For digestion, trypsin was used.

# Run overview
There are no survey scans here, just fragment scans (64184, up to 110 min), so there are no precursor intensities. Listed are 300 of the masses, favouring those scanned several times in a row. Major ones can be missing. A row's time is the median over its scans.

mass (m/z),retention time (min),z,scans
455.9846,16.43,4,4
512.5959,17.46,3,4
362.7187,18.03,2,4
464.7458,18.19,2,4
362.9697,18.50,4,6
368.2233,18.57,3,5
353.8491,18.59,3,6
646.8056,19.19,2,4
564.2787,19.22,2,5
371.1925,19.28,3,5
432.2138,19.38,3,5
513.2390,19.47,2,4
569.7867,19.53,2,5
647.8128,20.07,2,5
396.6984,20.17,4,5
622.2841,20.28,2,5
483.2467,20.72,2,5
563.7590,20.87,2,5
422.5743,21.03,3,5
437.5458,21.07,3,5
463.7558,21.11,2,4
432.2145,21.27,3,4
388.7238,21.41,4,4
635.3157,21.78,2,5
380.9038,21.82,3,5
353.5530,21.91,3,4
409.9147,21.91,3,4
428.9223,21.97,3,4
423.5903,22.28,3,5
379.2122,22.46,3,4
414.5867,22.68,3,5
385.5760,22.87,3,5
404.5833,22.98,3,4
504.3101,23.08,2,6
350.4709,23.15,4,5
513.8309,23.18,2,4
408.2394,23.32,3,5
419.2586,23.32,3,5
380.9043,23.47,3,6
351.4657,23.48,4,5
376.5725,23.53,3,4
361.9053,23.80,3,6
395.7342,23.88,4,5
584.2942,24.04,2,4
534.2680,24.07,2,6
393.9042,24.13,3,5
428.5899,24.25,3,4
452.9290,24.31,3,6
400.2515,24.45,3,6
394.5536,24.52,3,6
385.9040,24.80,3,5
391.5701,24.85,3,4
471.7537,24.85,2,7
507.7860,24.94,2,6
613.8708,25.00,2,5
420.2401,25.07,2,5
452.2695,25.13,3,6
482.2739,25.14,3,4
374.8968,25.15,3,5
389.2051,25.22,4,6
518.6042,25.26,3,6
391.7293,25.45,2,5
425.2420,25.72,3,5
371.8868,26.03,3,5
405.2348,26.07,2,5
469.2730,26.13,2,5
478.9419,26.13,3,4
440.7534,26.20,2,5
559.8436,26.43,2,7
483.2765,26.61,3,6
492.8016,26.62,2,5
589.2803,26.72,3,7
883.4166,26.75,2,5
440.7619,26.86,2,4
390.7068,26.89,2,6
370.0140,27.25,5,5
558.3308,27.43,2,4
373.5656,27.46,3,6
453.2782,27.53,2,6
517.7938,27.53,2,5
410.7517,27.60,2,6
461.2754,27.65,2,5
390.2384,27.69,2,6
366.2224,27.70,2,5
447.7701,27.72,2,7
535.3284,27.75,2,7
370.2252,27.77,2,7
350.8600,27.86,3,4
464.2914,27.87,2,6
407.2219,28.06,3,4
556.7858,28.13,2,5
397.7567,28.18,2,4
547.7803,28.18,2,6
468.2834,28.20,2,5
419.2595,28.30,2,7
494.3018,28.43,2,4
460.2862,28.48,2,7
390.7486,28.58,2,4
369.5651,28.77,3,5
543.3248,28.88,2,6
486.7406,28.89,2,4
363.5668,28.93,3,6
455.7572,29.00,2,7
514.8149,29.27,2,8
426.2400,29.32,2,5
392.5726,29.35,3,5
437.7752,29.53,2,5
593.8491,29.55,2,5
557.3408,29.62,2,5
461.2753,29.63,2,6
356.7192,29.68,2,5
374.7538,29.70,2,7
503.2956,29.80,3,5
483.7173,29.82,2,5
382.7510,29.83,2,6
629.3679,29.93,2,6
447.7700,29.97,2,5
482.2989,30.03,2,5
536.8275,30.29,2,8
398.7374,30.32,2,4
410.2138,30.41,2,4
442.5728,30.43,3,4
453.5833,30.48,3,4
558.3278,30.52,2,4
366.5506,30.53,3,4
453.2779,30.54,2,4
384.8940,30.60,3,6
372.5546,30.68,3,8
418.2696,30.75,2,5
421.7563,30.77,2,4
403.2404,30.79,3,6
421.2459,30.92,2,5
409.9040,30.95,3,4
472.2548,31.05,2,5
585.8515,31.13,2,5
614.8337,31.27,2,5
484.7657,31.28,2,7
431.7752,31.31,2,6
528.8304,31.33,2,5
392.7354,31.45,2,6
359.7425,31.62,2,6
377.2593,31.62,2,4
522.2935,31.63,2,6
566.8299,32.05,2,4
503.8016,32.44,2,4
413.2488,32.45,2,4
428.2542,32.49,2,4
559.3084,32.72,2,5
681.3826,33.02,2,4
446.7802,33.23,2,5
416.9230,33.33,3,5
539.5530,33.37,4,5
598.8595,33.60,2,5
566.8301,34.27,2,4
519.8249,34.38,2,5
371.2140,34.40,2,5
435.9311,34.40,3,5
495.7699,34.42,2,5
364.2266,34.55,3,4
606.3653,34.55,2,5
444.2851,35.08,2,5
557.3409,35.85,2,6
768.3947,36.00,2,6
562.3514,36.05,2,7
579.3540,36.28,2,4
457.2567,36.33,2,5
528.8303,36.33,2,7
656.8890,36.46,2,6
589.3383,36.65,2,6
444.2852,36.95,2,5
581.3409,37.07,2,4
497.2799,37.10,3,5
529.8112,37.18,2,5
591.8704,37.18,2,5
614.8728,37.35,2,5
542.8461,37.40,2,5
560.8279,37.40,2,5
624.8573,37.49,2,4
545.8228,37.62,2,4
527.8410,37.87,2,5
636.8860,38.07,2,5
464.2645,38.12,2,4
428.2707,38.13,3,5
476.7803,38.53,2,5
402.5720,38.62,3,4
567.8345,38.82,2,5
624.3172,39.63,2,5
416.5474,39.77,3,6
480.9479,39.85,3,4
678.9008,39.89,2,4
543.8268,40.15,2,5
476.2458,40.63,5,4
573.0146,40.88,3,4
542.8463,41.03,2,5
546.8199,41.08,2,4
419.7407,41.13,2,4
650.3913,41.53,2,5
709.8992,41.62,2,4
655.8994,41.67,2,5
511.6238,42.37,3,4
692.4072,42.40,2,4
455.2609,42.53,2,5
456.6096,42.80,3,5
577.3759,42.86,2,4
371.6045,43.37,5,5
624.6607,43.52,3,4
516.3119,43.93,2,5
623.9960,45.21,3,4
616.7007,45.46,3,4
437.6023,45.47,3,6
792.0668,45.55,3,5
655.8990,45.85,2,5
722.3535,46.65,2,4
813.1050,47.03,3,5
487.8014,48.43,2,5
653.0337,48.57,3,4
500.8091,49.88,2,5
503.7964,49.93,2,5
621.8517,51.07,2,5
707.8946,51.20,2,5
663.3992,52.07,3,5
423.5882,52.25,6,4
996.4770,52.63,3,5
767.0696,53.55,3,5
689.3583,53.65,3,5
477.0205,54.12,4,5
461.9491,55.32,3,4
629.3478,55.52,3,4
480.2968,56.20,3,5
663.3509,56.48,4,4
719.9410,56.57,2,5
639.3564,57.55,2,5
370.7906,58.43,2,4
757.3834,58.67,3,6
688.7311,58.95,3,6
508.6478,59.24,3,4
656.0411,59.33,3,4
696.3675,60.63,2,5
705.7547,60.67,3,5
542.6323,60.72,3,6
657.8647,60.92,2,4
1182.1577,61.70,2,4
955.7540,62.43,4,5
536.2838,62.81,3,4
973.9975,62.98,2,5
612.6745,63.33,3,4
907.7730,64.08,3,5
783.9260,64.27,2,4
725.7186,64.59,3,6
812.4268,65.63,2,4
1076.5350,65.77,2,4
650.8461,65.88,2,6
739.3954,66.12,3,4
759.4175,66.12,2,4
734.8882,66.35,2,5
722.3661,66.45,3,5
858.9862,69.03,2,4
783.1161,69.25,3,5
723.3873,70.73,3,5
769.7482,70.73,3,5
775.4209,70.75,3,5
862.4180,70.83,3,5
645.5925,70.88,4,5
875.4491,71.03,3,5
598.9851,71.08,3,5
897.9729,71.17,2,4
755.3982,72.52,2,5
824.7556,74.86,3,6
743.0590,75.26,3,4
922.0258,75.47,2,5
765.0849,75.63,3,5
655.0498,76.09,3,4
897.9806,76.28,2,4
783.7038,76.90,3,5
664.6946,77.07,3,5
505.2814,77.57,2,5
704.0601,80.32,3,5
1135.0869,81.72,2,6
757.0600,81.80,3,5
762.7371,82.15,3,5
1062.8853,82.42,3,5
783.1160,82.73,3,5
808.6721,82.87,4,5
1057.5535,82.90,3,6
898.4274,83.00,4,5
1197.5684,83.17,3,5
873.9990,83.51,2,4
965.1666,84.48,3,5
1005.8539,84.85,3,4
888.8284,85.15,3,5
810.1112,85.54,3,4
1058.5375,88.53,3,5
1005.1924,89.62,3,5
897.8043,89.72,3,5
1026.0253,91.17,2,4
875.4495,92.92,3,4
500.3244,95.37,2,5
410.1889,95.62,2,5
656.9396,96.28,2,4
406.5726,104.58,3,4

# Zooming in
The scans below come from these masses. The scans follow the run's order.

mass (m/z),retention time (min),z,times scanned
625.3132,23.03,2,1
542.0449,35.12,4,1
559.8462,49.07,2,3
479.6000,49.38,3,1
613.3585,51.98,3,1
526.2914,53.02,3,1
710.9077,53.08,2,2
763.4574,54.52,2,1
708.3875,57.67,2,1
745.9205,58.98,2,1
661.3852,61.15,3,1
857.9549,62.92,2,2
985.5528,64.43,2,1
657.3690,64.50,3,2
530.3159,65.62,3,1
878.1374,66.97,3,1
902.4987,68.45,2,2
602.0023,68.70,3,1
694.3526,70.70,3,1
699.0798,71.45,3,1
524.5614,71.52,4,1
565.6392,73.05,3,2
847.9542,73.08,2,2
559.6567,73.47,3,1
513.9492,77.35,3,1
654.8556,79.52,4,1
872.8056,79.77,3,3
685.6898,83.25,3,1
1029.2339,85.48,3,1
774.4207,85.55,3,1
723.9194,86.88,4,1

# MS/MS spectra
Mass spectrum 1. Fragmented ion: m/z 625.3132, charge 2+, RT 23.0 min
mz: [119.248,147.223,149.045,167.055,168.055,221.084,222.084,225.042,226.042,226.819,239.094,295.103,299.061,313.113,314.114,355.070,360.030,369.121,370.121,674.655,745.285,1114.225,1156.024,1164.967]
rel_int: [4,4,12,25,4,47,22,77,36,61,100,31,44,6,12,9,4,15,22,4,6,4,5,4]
Candidate peptides: no confident match

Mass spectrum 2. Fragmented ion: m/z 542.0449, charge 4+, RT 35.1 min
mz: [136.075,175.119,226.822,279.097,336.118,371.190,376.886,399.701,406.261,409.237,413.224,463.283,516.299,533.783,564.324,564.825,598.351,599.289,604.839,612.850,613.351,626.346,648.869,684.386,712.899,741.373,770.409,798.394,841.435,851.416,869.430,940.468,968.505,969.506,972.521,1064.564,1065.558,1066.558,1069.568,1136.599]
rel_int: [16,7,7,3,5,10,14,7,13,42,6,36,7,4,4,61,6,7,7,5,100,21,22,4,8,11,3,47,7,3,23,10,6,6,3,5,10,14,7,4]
Candidate peptides:
#1 (tmtpro)-TGYDGAAPPK(tmtpro)GETHR (99%)
Explained peaks: {"imm(Y)": 136.08, "y1": 175.12, "internal YD": 279.10, "internal GYD": 336.12, "y7 3+": 376.89, "b1": 406.26, "y8 3+": 409.24, "y3": 413.22, "b2": 463.28, "y6 2+": 516.30, "y7 2+": 564.83, "a3": 598.35, "y5": 599.29, "y8-NH3 2+": 604.84, "y8 2+": 613.35, "b3": 626.35, "y9 2+": 648.87, "y10 2+": 684.39, "y11 2+": 712.90, "b4": 741.37, "y12 2+": 770.41, "b5": 798.39, "a6": 841.44, "b6-H2O": 851.42, "b6": 869.43, "b7": 940.47}

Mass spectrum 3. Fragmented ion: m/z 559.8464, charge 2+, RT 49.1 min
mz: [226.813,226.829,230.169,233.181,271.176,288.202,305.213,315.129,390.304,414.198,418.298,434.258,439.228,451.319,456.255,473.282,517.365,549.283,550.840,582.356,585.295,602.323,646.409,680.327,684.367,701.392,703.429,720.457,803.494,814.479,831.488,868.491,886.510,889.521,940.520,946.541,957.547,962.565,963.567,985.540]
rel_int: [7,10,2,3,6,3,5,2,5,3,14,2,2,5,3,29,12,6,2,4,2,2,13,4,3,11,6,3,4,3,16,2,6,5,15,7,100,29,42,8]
Candidate peptides:
#1 (tmtpro)-IVEGQIR (98%)
Explained peaks: {"y2-NH3": 271.18, "y2": 288.20, "intact tag": 305.21, "internal EGQ": 315.13, "a1": 390.30, "internal VEGQ": 414.20, "b1": 418.30, "y4-NH3": 456.26, "y4": 473.28, "b2": 517.37, "p-H2O 2+": 550.84, "y5-NH3": 585.30, "y5": 602.32, "b3": 646.41, "y6-NH3": 684.37, "y6": 701.39, "b4": 703.43, "a5": 803.49, "b5": 831.49}

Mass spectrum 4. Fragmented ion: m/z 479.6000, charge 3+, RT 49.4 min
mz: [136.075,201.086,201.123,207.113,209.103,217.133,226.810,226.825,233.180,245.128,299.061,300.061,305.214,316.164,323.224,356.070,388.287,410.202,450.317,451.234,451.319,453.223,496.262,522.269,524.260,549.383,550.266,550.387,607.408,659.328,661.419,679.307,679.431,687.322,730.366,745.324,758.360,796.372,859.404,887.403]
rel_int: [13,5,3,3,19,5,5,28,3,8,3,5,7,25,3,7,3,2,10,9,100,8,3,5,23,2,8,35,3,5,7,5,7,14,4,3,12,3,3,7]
Candidate peptides:
#1 AHPFAYAEVK(tmtpro) (99%)
Explained peaks: {"imm(Y)": 136.08, "internal AE": 201.09, "b2": 209.10, "internal PF-CO": 217.13, "internal PF": 245.13, "intact tag": 305.21, "internal PFA": 316.16, "y1": 451.32, "b4": 453.22, "a5": 496.26, "b5": 524.26, "internal PFAYA": 550.27, "y2": 550.39, "a6": 659.33, "y3-H2O": 661.42, "internal PFAYAE": 679.31, "y3": 679.43, "b6": 687.32, "a7": 730.37, "b7": 758.36, "a8": 859.40, "b8": 887.40}

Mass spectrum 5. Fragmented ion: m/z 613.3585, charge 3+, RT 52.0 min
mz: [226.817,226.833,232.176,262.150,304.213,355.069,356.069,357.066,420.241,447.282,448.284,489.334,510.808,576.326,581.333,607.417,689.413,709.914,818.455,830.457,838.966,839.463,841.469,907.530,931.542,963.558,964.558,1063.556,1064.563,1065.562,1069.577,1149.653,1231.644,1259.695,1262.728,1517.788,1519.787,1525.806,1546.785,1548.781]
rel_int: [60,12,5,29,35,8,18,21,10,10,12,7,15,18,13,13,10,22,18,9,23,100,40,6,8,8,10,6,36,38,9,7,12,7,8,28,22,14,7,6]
Candidate peptides:
#1 (tmtpro)-DGVIEIQGDK(tmtpro)R (99%)
Explained peaks: {"y2 2+": 304.21, "b1": 420.24, "y6 2+": 510.81, "b3": 576.33, "y2": 607.42, "b4": 689.41, "y10 2+": 709.91, "b5": 818.46, "y5": 907.53, "b6": 931.54, "y7": 1149.65, "b9": 1231.64, "y8": 1262.73}

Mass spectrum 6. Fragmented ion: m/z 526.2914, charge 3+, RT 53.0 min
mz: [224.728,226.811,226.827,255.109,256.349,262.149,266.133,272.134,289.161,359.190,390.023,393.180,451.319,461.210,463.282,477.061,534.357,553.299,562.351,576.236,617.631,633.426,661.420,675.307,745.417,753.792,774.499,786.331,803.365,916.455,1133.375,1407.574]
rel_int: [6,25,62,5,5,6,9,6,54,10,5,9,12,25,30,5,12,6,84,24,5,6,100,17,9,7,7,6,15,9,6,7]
Candidate peptides:
#1 (tmtpro)-SAVVIQVDGN(deam)NR (99%)
Explained peaks: {"y2-NH3": 272.13, "y2": 289.16, "y7-H2O 2+": 393.18, "y4": 461.21, "b2": 463.28, "a3": 534.36, "b3": 562.35, "y5": 576.24, "a4": 633.43, "b4": 661.42, "y6": 675.31, "b5": 774.50, "y7-NH3": 786.33, "y7": 803.37, "y8": 916.46}

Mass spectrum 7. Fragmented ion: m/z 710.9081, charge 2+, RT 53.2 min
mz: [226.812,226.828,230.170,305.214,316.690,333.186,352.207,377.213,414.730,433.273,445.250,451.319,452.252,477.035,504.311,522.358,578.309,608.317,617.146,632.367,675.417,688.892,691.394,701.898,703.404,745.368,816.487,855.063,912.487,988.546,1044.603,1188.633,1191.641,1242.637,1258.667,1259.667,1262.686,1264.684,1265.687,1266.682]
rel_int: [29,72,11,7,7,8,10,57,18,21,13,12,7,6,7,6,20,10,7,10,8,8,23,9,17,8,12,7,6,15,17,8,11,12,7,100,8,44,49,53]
Candidate peptides:
#1 (tmtpro)-QAQALLDTTR (99%)
Explained peaks: {"intact tag": 305.21, "y3": 377.21, "b1": 433.27, "b2": 504.31, "b3": 632.37, "p-H2O 2+": 701.90, "b4": 703.40, "b5": 816.49, "y9": 988.55, "b7": 1044.60}

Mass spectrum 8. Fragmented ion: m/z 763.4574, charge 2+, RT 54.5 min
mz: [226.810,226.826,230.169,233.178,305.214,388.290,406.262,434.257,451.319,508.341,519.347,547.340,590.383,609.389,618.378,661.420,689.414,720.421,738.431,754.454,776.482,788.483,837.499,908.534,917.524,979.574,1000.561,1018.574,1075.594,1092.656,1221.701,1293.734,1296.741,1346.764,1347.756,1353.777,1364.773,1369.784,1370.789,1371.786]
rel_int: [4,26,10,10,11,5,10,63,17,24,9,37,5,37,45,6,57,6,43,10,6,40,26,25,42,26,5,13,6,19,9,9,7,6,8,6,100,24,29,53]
Candidate peptides:
#1 (tmtpro)-EIAAVETGK(tmtpro) (99%)
Explained peaks: {"intact tag": 305.21, "a1": 406.26, "b1": 434.26, "y1": 451.32, "y2": 508.34, "a2": 519.35, "b2": 547.34, "a3": 590.38, "y3": 609.39, "b3": 618.38, "a4": 661.42, "b4": 689.41, "y4-H2O": 720.42, "y4": 738.43, "p-H2O 2+": 754.45, "b5": 788.48, "y5": 837.50, "y6": 908.53, "b6": 917.52, "y7": 979.57, "b7-H2O": 1000.56, "b7": 1018.57, "b8": 1075.59, "y8": 1092.66}

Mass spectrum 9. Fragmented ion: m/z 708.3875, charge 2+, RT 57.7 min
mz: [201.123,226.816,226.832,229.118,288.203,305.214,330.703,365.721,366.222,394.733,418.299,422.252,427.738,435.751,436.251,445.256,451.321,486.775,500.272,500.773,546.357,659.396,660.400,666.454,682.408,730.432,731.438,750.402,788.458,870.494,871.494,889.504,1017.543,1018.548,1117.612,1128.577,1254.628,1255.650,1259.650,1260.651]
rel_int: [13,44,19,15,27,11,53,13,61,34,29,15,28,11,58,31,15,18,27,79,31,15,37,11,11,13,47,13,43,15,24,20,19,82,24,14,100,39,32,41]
Candidate peptides:
#1 (tmtpro)-YTLSTEELR (90%)
Explained peaks: {"y2": 288.20, "intact tag": 305.21, "b3": 682.41, "b5": 870.49, "b7": 1128.58}

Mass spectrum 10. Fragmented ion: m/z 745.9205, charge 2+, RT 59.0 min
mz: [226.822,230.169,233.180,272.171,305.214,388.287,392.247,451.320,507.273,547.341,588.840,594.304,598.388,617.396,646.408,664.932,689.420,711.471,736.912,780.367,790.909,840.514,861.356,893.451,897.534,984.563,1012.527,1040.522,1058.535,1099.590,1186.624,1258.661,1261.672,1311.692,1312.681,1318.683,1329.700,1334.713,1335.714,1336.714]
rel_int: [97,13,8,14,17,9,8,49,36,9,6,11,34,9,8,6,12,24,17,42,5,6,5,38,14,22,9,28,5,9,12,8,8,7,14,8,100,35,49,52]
Candidate peptides:
#1 (tmtpro)-SDSGELFK(tmtpro) (99%)
Explained peaks: {"intact tag": 305.21, "b1": 392.25, "y1": 451.32, "b2": 507.27, "b3": 594.30, "y2": 598.39, "y3": 711.47, "p-H2O 2+": 736.91, "b5": 780.37, "y4": 840.51, "b6": 893.45, "y5": 897.53, "y6": 984.56, "a7": 1012.53, "b7": 1040.52, "y7": 1099.59}

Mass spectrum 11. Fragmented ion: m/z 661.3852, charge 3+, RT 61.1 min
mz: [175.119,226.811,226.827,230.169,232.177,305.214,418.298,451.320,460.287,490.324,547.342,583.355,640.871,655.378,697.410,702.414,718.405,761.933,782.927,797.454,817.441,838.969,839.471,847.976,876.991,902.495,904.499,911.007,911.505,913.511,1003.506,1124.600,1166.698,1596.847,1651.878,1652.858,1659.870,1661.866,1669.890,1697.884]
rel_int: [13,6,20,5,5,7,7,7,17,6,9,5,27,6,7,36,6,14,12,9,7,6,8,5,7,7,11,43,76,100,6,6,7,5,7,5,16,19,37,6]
Candidate peptides:
#1 (tmtpro)-LEK(tmtpro)GEDLEATIR (99%)
Explained peaks: {"y1": 175.12, "intact tag": 305.21, "b1": 418.30, "y4": 460.29, "b3 2+": 490.32, "b2": 547.34, "b5 2+": 583.36, "b6 2+": 640.87, "p-H2O 3+": 655.38, "b7 2+": 697.41, "y6": 702.41, "y10 2+": 718.41, "b8 2+": 761.93, "y11 2+": 782.93, "b9 2+": 797.45, "y7": 817.44, "b10-H2O 2+": 838.97, "b10-NH3 2+": 839.47, "b10 2+": 847.98, "y9": 1003.51}

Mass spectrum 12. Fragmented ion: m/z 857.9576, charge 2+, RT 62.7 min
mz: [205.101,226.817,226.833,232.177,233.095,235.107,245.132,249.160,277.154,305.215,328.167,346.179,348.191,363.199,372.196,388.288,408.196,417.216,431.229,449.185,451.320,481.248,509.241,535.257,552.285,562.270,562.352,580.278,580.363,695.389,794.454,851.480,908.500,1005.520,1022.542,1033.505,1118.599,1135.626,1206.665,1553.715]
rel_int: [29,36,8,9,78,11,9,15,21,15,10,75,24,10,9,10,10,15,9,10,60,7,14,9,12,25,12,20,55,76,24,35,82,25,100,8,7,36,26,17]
Candidate peptides:
#1 TMLYAINGGVDEK(tmtpro) (99%)
Explained peaks: {"a2": 205.10, "b2": 233.10, "internal YA": 235.11, "internal ML": 245.13, "internal LY-CO": 249.16, "internal LY": 277.15, "intact tag": 305.22, "b3-H2O": 328.17, "b3": 346.18, "internal LYA": 348.19, "internal MLY": 408.20, "y1": 451.32, "a4": 481.25, "b4": 509.24, "a5": 552.29, "b5-H2O": 562.27, "y2-H2O": 562.35, "b5": 580.28, "y2": 580.36, "y3": 695.39, "y4": 794.45, "y5": 851.48, "y6": 908.50, "y7-NH3": 1005.52, "y7": 1022.54, "y8-NH3": 1118.60, "y8": 1135.63, "y9": 1206.67}

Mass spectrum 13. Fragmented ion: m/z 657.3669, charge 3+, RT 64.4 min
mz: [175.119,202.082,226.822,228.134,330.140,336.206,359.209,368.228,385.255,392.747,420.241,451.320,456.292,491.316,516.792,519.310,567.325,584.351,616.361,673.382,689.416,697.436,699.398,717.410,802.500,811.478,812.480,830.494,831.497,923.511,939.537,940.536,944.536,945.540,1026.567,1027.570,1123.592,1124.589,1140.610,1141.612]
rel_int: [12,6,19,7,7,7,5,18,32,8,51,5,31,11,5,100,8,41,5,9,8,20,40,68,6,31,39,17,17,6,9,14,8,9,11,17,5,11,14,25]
Candidate peptides:
#1 (tmtpro)-DVPTINSQNIQAPLR (90%)
Explained peaks: {"y1": 175.12, "internal NS": 202.08, "internal IN": 228.13, "internal NSQ": 330.14, "y3-NH3": 368.23, "y3": 385.26, "b1": 420.24, "y4": 456.29, "a2": 491.32, "b2": 519.31, "y5-NH3": 567.33, "y5": 584.35, "b3": 616.36, "a4": 689.42, "y6": 697.44, "b4-H2O": 699.40, "b4": 717.41, "a5": 802.50, "y7": 811.48, "b5-H2O": 812.48, "b5": 830.49, "b5 13C": 831.50, "y8": 939.54, "b6": 944.54, "b6 13C": 945.54, "y9": 1026.57, "y10-NH3": 1123.59, "y10": 1140.61, "b8-H2O": 1141.61}

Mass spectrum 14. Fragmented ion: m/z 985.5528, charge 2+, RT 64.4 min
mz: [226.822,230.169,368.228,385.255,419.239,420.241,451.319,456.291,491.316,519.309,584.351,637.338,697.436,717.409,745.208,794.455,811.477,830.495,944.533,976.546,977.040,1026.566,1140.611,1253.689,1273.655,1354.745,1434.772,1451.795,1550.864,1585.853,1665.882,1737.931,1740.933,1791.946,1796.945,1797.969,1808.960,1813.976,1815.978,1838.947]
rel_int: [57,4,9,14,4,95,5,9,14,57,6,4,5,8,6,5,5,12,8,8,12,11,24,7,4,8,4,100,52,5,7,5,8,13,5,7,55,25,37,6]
The same neutral mass as scan 13, in a different charge state and at about the same time. Recurring here: that scan's b6, y3, y4, y5, y6, y7, y9 and y10.
Candidate peptides:
#1 (tmtpro)-DVPTINSQNIQAPLR (99%)
Explained peaks: {"y3-NH3": 368.23, "y3": 385.26, "b1": 420.24, "y4": 456.29, "a2": 491.32, "b2": 519.31, "y5": 584.35, "y6": 697.44, "b4": 717.41, "y7-NH3": 794.46, "y7": 811.48, "b5": 830.50, "b6": 944.53, "p-H2O 2+": 976.55, "p-NH3 2+": 977.04, "y9": 1026.57, "y10": 1140.61, "y11": 1253.69, "y12": 1354.75, "y13-NH3": 1434.77, "y13": 1451.80, "y14": 1550.86, "b12": 1585.85, "b13-NH3": 1665.88}

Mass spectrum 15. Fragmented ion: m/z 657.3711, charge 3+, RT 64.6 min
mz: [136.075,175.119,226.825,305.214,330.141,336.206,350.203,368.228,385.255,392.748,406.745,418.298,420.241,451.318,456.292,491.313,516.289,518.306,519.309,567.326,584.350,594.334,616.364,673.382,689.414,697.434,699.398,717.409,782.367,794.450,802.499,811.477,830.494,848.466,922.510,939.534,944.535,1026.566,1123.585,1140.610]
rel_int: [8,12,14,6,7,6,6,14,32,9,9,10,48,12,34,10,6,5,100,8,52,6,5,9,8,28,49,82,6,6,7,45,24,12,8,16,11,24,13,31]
Same neutral mass as scan 14, at another charge and at about the same time. Shared peaks include that scan's b6, y3, y4, y5, y6, y7, y9 and y10.
Candidate peptides:
#1 (tmtpro)-DVPTINSQNIQAPLR (99%)
Explained peaks: {"y1": 175.12, "intact tag": 305.21, "internal NSQ": 330.14, "y3-NH3": 368.23, "y3": 385.26, "b1": 420.24, "y4": 456.29, "a2": 491.31, "b2": 519.31, "y5-NH3": 567.33, "y5": 584.35, "b3": 616.36, "a4": 689.41, "y6": 697.43, "b4-H2O": 699.40, "b4": 717.41, "y7-NH3": 794.45, "a5": 802.50, "y7": 811.48, "b5": 830.49, "y8-NH3": 922.51, "y8": 939.53, "b6": 944.54, "y9": 1026.57, "y10-NH3": 1123.59, "y10": 1140.61}

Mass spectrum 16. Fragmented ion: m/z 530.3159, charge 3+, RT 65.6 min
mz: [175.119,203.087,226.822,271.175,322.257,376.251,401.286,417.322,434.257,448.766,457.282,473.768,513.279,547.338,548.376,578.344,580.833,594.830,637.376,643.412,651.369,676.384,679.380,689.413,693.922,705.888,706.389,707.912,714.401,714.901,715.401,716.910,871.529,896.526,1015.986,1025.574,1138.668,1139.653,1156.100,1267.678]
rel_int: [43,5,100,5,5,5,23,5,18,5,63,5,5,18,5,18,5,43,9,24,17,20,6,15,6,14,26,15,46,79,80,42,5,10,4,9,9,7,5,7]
Candidate peptides:
#1 (tmtpro)-ELENRLELLR (99%)
Explained peaks: {"y1": 175.12, "y2-NH3": 271.18, "y3": 401.29, "b1": 434.26, "y7-NH3 2+": 448.77, "y7 2+": 457.28, "b5 2+": 473.77, "internal LENR": 513.28, "b2": 547.34, "y9 2+": 578.34, "b7 2+": 594.83, "y5": 643.41, "b8 2+": 651.37, "b3": 676.38, "b9 2+": 707.91, "y7-NH3": 896.53, "y8-NH3": 1025.57, "y9-NH3": 1138.67}

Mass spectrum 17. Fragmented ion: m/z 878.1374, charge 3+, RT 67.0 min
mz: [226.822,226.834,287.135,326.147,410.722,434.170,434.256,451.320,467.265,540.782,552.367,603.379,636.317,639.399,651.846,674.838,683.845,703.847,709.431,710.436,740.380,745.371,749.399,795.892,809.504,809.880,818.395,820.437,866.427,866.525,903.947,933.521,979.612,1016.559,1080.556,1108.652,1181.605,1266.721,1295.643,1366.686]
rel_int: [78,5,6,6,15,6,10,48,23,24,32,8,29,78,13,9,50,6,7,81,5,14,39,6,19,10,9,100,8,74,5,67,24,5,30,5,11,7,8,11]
Candidate peptides:
#1 (tmtpro)-ESDLALM(ox)TNAGTEIGVASTK(tmtpro) (99%)
Explained peaks: {"internal TNA": 287.14, "internal M(ox)TNA": 434.17, "b1": 434.26, "y1": 451.32, "y2": 552.37, "b3": 636.32, "y3": 639.40, "y4": 710.44, "b4": 749.40, "y5": 809.50, "b5": 820.44, "y6": 866.53, "b6": 933.52, "y7": 979.61, "b7-CH4SO": 1016.56, "b7": 1080.56, "y8": 1108.65, "b8": 1181.61, "y10": 1266.72, "b9": 1295.64, "b10": 1366.69}

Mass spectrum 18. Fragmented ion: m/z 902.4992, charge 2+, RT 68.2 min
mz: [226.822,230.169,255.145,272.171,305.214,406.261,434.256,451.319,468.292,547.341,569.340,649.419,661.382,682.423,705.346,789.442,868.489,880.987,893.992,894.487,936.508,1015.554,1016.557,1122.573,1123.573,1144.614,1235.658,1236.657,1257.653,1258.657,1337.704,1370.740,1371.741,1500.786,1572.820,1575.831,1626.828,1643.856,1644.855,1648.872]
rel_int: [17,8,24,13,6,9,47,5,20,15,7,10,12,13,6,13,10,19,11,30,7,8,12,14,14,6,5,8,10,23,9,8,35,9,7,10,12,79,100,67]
Candidate peptides:
#1 (tmtpro)-EINQFGEITPVPR (99%)
Explained peaks: {"y2-NH3": 255.15, "y2": 272.17, "intact tag": 305.21, "a1": 406.26, "b1": 434.26, "y4": 468.29, "b2": 547.34, "y5": 569.34, "b3": 661.38, "y6": 682.42, "b4": 789.44, "y8": 868.49, "p-NH3 2+": 893.99, "b5": 936.51, "y9": 1015.55, "b7": 1122.57, "b7 13C": 1123.57, "b8": 1235.66, "y11": 1257.65, "y12": 1370.74}

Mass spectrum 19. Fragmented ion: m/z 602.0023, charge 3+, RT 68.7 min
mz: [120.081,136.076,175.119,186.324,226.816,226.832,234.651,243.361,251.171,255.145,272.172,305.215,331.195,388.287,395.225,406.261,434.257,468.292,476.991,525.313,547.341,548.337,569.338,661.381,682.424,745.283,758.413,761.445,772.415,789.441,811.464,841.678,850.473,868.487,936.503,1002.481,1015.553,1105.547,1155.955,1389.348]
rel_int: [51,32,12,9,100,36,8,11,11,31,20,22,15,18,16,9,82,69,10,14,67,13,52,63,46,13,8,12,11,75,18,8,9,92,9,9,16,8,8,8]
The same neutral mass as scan 18, at another charge and at about the same time. Shared peaks include scan 18's b4, b5, y2, y4, y5, y6, y8 and y9.
Candidate peptides:
#1 (tmtpro)-EINQFGEITPVPR (99%)
Explained peaks: {"imm(F)": 120.08, "y1": 175.12, "y4 2+": 234.65, "y2-NH3": 255.15, "y2": 272.17, "intact tag": 305.22, "internal TPVP": 395.23, "a1": 406.26, "b1": 434.26, "y4": 468.29, "b2": 547.34, "y5": 569.34, "b3": 661.38, "y6": 682.42, "a4": 761.45, "b4-NH3": 772.42, "b4": 789.44, "y7": 811.46, "y8-H2O": 850.47, "y8": 868.49, "b5": 936.50, "y9": 1015.55, "b7-NH3": 1105.55}

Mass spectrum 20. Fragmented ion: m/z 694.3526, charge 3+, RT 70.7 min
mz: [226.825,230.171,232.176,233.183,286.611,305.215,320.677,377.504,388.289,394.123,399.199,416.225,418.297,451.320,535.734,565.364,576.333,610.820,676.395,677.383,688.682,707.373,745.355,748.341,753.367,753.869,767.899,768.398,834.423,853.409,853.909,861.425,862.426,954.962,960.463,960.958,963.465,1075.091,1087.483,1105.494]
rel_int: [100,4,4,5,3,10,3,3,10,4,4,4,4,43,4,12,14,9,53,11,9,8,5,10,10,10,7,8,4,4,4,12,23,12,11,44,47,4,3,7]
Candidate peptides:
#1 (tmtpro)-AAEMLREDLSNMGPSR (90%)
#2 (tmtpro)-AAEMLREDLANM(ox)GPSR (5%)
Explained peaks for the leading candidate: {"intact tag": 305.22, "y4-NH3": 399.20, "y4": 416.23, "b3": 576.33, "b8 2+": 610.82, "p-NH3 3+": 688.68, "b4": 707.37, "y7": 748.34, "y13 2+": 753.37, "y13 2+ 13C": 753.87, "b11 2+": 767.90, "b11 2+ 13C": 768.40, "y15 2+": 853.41, "y15 2+ 13C": 853.91, "y8": 861.43, "y10-H2O": 1087.48, "y10": 1105.49}

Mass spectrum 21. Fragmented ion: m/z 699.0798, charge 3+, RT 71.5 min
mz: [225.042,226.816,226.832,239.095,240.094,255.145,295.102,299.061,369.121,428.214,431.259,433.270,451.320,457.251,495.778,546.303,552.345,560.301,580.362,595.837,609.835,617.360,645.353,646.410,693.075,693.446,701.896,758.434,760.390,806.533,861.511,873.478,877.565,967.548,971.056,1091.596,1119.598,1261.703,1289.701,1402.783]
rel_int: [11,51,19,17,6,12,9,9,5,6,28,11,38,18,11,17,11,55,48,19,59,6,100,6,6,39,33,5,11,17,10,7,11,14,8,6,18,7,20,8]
Candidate peptides:
#1 (tmtpro)-RALTDEEVALLEK(tmtpro) (99%)
Explained peaks: {"b5 2+": 431.26, "y1": 451.32, "b6 2+": 495.78, "b7 2+": 560.30, "y2": 580.36, "b8 2+": 609.84, "b9 2+": 645.35, "p-H2O 3+": 693.08, "y3": 693.45, "b10 2+": 701.90, "b11 2+": 758.43, "y4": 806.53, "b5": 861.51, "y5": 877.57, "a7": 1091.60, "b7": 1119.60, "a9": 1261.70, "b9": 1289.70, "b10": 1402.78}

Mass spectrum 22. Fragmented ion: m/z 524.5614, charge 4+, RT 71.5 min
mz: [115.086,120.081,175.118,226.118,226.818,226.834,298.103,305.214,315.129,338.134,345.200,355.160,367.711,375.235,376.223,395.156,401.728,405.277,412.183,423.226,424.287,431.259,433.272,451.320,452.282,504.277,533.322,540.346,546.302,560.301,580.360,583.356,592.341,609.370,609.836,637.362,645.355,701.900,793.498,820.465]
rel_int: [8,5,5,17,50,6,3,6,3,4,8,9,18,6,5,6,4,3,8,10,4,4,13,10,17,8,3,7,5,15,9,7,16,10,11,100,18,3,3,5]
The same neutral mass as scan 21, in a different charge state and at about the same time. Recurring here: scan 21's b5 2+, b7 2+, b8 2+, b9 2+, b10 2+, y1 and y2.
Candidate peptides:
#1 (tmtpro)-RALTDEEVALLEK(tmtpro) (99%)
Explained peaks: {"intact tag": 305.21, "b5 2+": 431.26, "y1": 451.32, "b7 2+": 560.30, "y2": 580.36, "b8 2+": 609.84, "b9 2+": 645.36, "b10 2+": 701.90}

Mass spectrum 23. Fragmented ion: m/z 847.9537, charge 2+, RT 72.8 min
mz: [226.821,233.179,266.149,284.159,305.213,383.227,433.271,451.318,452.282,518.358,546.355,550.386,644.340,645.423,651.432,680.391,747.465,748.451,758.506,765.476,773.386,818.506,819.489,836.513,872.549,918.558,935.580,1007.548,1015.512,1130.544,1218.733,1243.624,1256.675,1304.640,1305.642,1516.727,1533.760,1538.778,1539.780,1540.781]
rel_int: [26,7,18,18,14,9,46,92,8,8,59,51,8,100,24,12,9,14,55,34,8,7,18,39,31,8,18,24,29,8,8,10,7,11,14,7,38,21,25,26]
Candidate peptides:
#1 (tmtpro)-FLDIEEQAAQAR (90%)
Explained peaks: {"intact tag": 305.21, "b1": 452.28, "y6": 644.34, "b3": 680.39, "y7": 773.39, "y9": 1015.51, "y10": 1130.54, "y11": 1243.62}

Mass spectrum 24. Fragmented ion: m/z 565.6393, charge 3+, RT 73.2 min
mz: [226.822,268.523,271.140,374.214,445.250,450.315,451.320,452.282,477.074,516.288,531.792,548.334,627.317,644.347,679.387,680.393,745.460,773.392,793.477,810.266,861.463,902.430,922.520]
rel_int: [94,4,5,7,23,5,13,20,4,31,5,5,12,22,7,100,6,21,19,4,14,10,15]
The same neutral mass as scan 23, in a different charge state and at about the same time. Recurring here: that scan's b1, b3, y6 and y7.
Candidate peptides:
#1 (tmtpro)-FLDIEEQAAQAR (99%)
Explained peaks: {"internal QAA": 271.14, "y3": 374.21, "y4": 445.25, "b1": 452.28, "y5": 516.29, "y6-NH3": 627.32, "y6": 644.35, "b3": 680.39, "y7": 773.39, "b4": 793.48, "y8": 902.43, "b5": 922.52}

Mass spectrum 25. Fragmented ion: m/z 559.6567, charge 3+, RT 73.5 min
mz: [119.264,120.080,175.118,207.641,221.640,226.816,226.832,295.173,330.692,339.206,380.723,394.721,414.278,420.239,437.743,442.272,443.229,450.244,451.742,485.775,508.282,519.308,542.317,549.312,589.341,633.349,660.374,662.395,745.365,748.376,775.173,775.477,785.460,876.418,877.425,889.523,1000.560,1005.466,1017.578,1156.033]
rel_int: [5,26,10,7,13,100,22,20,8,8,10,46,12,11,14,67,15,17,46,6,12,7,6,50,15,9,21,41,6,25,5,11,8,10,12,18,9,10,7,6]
Candidate peptides:
#1 (tmtpro)-HFAQNLIVGFAR (99%)
Explained peaks: {"imm(F)": 120.08, "y1": 175.12, "b1 2+": 221.64, "b2 2+": 295.17, "b3 2+": 330.69, "b4 2+": 394.72, "a1": 414.28, "b1": 442.27, "b5-NH3 2+": 443.23, "y4": 450.24, "b5 2+": 451.74, "b6 2+": 508.28, "y5": 549.31, "b2": 589.34, "b3": 660.37, "y6": 662.40, "y7": 775.48, "y8": 889.52, "y9-NH3": 1000.56, "y9": 1017.58}

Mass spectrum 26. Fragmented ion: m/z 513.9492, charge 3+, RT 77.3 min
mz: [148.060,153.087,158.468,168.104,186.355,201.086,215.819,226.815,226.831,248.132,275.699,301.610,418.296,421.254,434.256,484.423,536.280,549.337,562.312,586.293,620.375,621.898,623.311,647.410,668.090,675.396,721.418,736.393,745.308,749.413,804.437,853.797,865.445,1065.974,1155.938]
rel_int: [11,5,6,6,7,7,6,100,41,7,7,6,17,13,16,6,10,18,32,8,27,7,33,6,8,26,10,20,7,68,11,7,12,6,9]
Candidate peptides:
#1 (tmtpro)-EAGIELSDFVR (99%)
Explained peaks: {"y3": 421.25, "b1": 434.26, "y4": 536.28, "b3": 562.31, "y5": 623.31, "b4": 675.40, "y6": 736.39, "b5": 804.44, "y7": 865.45}

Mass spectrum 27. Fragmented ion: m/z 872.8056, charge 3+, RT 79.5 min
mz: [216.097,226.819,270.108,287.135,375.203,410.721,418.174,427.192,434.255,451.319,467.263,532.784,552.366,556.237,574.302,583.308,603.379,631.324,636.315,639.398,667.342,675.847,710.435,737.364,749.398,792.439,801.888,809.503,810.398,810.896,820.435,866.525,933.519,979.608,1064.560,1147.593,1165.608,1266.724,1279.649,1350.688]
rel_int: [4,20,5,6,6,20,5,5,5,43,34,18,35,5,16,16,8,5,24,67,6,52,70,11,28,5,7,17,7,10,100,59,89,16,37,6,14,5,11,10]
Against scan 17, this peptide measures about 16.00 Da lighter. Shared peaks include scan 17's y1, y2, y3, y4, y5, y6, y7 and y10. Shifted by that mass: scan 17's b7 to 1064.56, b8 to 1165.61, b9 to 1279.65, b10 to 1350.69.
Candidate peptides:
#1 (tmtpro)-ESDLALMTNAGTEIGVASTK(tmtpro) (99%)
Explained peaks: {"internal TN": 216.10, "internal TNA": 287.14, "internal MTNA": 418.17, "b1": 434.26, "y1": 451.32, "y2": 552.37, "b3": 636.32, "y3": 639.40, "y4": 710.44, "b4": 749.40, "a5": 792.44, "y5": 809.50, "b5": 820.44, "y6": 866.53, "b6": 933.52, "y7": 979.61, "b7": 1064.56, "b8-H2O": 1147.59, "b8": 1165.61, "y10": 1266.72, "b9": 1279.65, "b10": 1350.69}

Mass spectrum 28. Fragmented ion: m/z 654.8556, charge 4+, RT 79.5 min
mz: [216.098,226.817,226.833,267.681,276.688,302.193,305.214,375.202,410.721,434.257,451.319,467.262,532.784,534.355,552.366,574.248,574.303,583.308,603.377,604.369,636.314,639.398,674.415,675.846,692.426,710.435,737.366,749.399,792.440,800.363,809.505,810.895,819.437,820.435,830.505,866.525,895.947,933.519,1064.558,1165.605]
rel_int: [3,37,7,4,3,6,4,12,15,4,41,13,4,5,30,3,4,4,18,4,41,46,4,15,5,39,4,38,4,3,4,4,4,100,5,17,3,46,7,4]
The same neutral mass as scan 27, in a different charge state and at about the same time. Recurring here: scan 27's b7, b8, y1, y2, y3, y4, y5 and y6.
Candidate peptides:
#1 (tmtpro)-ESDLALMTNAGTEIGVASTK(tmtpro) (99%)
Explained peaks: {"internal TN": 216.10, "y2-H2O 2+": 267.68, "y2 2+": 276.69, "intact tag": 305.21, "b1": 434.26, "y1": 451.32, "y2-H2O": 534.36, "y2": 552.37, "b3": 636.31, "y3": 639.40, "y4-H2O": 692.43, "y4": 710.44, "b4": 749.40, "a5": 792.44, "y5": 809.51, "b5": 820.44, "y6": 866.53, "b6": 933.52, "b7": 1064.56, "b8": 1165.61}

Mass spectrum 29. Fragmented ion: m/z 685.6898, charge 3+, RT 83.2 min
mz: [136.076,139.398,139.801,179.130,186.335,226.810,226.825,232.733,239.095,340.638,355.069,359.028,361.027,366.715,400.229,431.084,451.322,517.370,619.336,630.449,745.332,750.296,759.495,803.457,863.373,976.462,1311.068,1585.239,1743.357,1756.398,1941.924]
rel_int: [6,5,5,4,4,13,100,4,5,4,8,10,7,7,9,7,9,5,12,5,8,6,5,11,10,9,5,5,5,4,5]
Candidate peptides:
#1 (tmtpro)-ADAGIAYIIISDEDER (90%)
Explained peaks: {"imm(Y)": 136.08, "b4": 619.34, "y6": 750.30, "b6": 803.46, "y7": 863.37, "y8": 976.46}

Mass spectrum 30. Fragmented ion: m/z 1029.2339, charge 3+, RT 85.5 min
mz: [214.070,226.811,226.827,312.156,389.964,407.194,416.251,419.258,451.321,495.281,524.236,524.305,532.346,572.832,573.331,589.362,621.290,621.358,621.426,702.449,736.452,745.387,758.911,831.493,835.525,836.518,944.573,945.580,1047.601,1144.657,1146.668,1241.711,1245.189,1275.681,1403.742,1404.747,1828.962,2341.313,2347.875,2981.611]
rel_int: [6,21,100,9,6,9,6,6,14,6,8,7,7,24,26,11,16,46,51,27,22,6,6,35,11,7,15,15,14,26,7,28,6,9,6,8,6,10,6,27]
Candidate peptides:
#1 (tmtpro)-NLGIELTDDQLNITPPPDVN(deam)GLK(tmtpro) (99%)
Explained peaks: {"internal PDV": 312.16, "internal PPPD": 407.19, "b1": 419.26, "y1": 451.32, "internal PPDVN(deam)": 524.24, "y7 2+": 524.31, "b2": 532.35, "y8 2+": 572.83, "y8 2+ 13C": 573.33, "b3": 589.36, "internal PPPDVN(deam)": 621.29, "y9 2+": 621.36, "y3": 621.43, "b4": 702.45, "y4": 736.45, "b5": 831.49, "y5": 835.53, "b6": 944.57, "b6 13C": 945.58, "y7": 1047.60, "y8": 1144.66, "y9": 1241.71, "b9": 1275.68, "b10": 1403.74, "b10 13C": 1404.75}

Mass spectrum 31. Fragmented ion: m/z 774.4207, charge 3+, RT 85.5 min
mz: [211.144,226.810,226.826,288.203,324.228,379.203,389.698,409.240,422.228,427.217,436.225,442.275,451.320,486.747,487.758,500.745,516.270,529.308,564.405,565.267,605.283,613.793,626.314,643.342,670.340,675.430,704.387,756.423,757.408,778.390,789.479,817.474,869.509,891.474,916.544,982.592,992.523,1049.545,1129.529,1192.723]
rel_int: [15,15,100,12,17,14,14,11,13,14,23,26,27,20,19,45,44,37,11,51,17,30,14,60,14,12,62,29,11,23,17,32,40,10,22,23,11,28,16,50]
Candidate peptides:
#1 (tmtpro)-HSPMNEEPLLLIPEELR (99%)
Explained peaks: {"internal PL": 211.14, "y2": 288.20, "internal PLL": 324.23, "b4 2+": 379.20, "b5-H2O 2+": 427.22, "b5 2+": 436.23, "b1": 442.28, "b6 2+": 500.75, "b2": 529.31, "b7 2+": 565.27, "b8-NH3 2+": 605.28, "b8 2+": 613.79, "y5-NH3": 626.31, "y5": 643.34, "b9 2+": 670.34, "y6": 756.42, "y7": 869.51, "y8": 982.59, "b7": 1129.53, "y10": 1192.72}

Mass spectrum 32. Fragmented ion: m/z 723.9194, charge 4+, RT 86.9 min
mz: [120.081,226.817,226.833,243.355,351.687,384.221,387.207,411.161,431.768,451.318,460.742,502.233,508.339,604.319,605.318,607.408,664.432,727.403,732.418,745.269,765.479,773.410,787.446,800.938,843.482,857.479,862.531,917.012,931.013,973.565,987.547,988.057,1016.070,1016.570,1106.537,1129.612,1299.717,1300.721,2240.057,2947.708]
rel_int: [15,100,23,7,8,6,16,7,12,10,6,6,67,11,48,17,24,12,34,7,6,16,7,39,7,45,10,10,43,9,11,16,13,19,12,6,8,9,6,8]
Candidate peptides:
#1 (tmtpro)-AGLADPNRPIGSFLFLGPTGVGK(tmtpro) (99%)
Explained peaks: {"imm(F)": 120.08, "y6 2+": 431.77, "y1": 451.32, "y2": 508.34, "y3": 607.41, "y4": 664.43, "b12 2+": 727.40, "b5": 732.42, "y5": 765.48, "b13 2+": 800.94, "b14 2+": 857.48, "y6": 862.53, "b15 2+": 931.01, "b16 2+": 987.55, "b17 2+": 1016.07, "b17 2+ 13C": 1016.57}

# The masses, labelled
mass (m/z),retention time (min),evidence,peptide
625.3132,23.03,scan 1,no label
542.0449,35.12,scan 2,(tmtpro)-TGYDGAAPPK(tmtpro)GETHR
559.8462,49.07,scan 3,(tmtpro)-IVEGQIR
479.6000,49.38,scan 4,AHPFAYAEVK(tmtpro)
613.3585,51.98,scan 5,(tmtpro)-DGVIEIQGDK(tmtpro)R
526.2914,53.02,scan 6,(tmtpro)-SAVVIQVDGN(deam)NR
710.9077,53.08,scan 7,(tmtpro)-QAQALLDTTR
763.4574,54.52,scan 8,(tmtpro)-EIAAVETGK(tmtpro)
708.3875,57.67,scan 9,(tmtpro)-YTLSTEELR
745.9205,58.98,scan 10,(tmtpro)-SDSGELFK(tmtpro)
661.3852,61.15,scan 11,(tmtpro)-LEK(tmtpro)GEDLEATIR
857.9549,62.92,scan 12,TMLYAINGGVDEK(tmtpro)
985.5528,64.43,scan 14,(tmtpro)-DVPTINSQNIQAPLR
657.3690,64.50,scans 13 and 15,(tmtpro)-DVPTINSQNIQAPLR
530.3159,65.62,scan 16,(tmtpro)-ELENRLELLR
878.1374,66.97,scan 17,(tmtpro)-ESDLALM(ox)TNAGTEIGVASTK(tmtpro)
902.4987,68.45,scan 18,(tmtpro)-EINQFGEITPVPR
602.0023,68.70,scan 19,(tmtpro)-EINQFGEITPVPR
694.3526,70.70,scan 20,(tmtpro)-AAEMLREDLSNMGPSR
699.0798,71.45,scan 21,(tmtpro)-RALTDEEVALLEK(tmtpro)
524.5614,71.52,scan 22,(tmtpro)-RALTDEEVALLEK(tmtpro)
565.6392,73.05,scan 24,(tmtpro)-FLDIEEQAAQAR
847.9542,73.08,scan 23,(tmtpro)-FLDIEEQAAQAR
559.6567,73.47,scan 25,(tmtpro)-HFAQNLIVGFAR
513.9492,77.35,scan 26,(tmtpro)-EAGIELSDFVR
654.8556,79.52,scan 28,(tmtpro)-ESDLALMTNAGTEIGVASTK(tmtpro)
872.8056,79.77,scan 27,(tmtpro)-ESDLALMTNAGTEIGVASTK(tmtpro)
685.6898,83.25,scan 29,(tmtpro)-ADAGIAYIIISDEDER
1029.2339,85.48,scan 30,(tmtpro)-NLGIELTDDQLNITPPPDVN(deam)GLK(tmtpro)
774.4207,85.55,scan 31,(tmtpro)-HSPMNEEPLLLIPEELR
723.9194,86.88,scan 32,(tmtpro)-AGLADPNRPIGSFLFLGPTGVGK(tmtpro)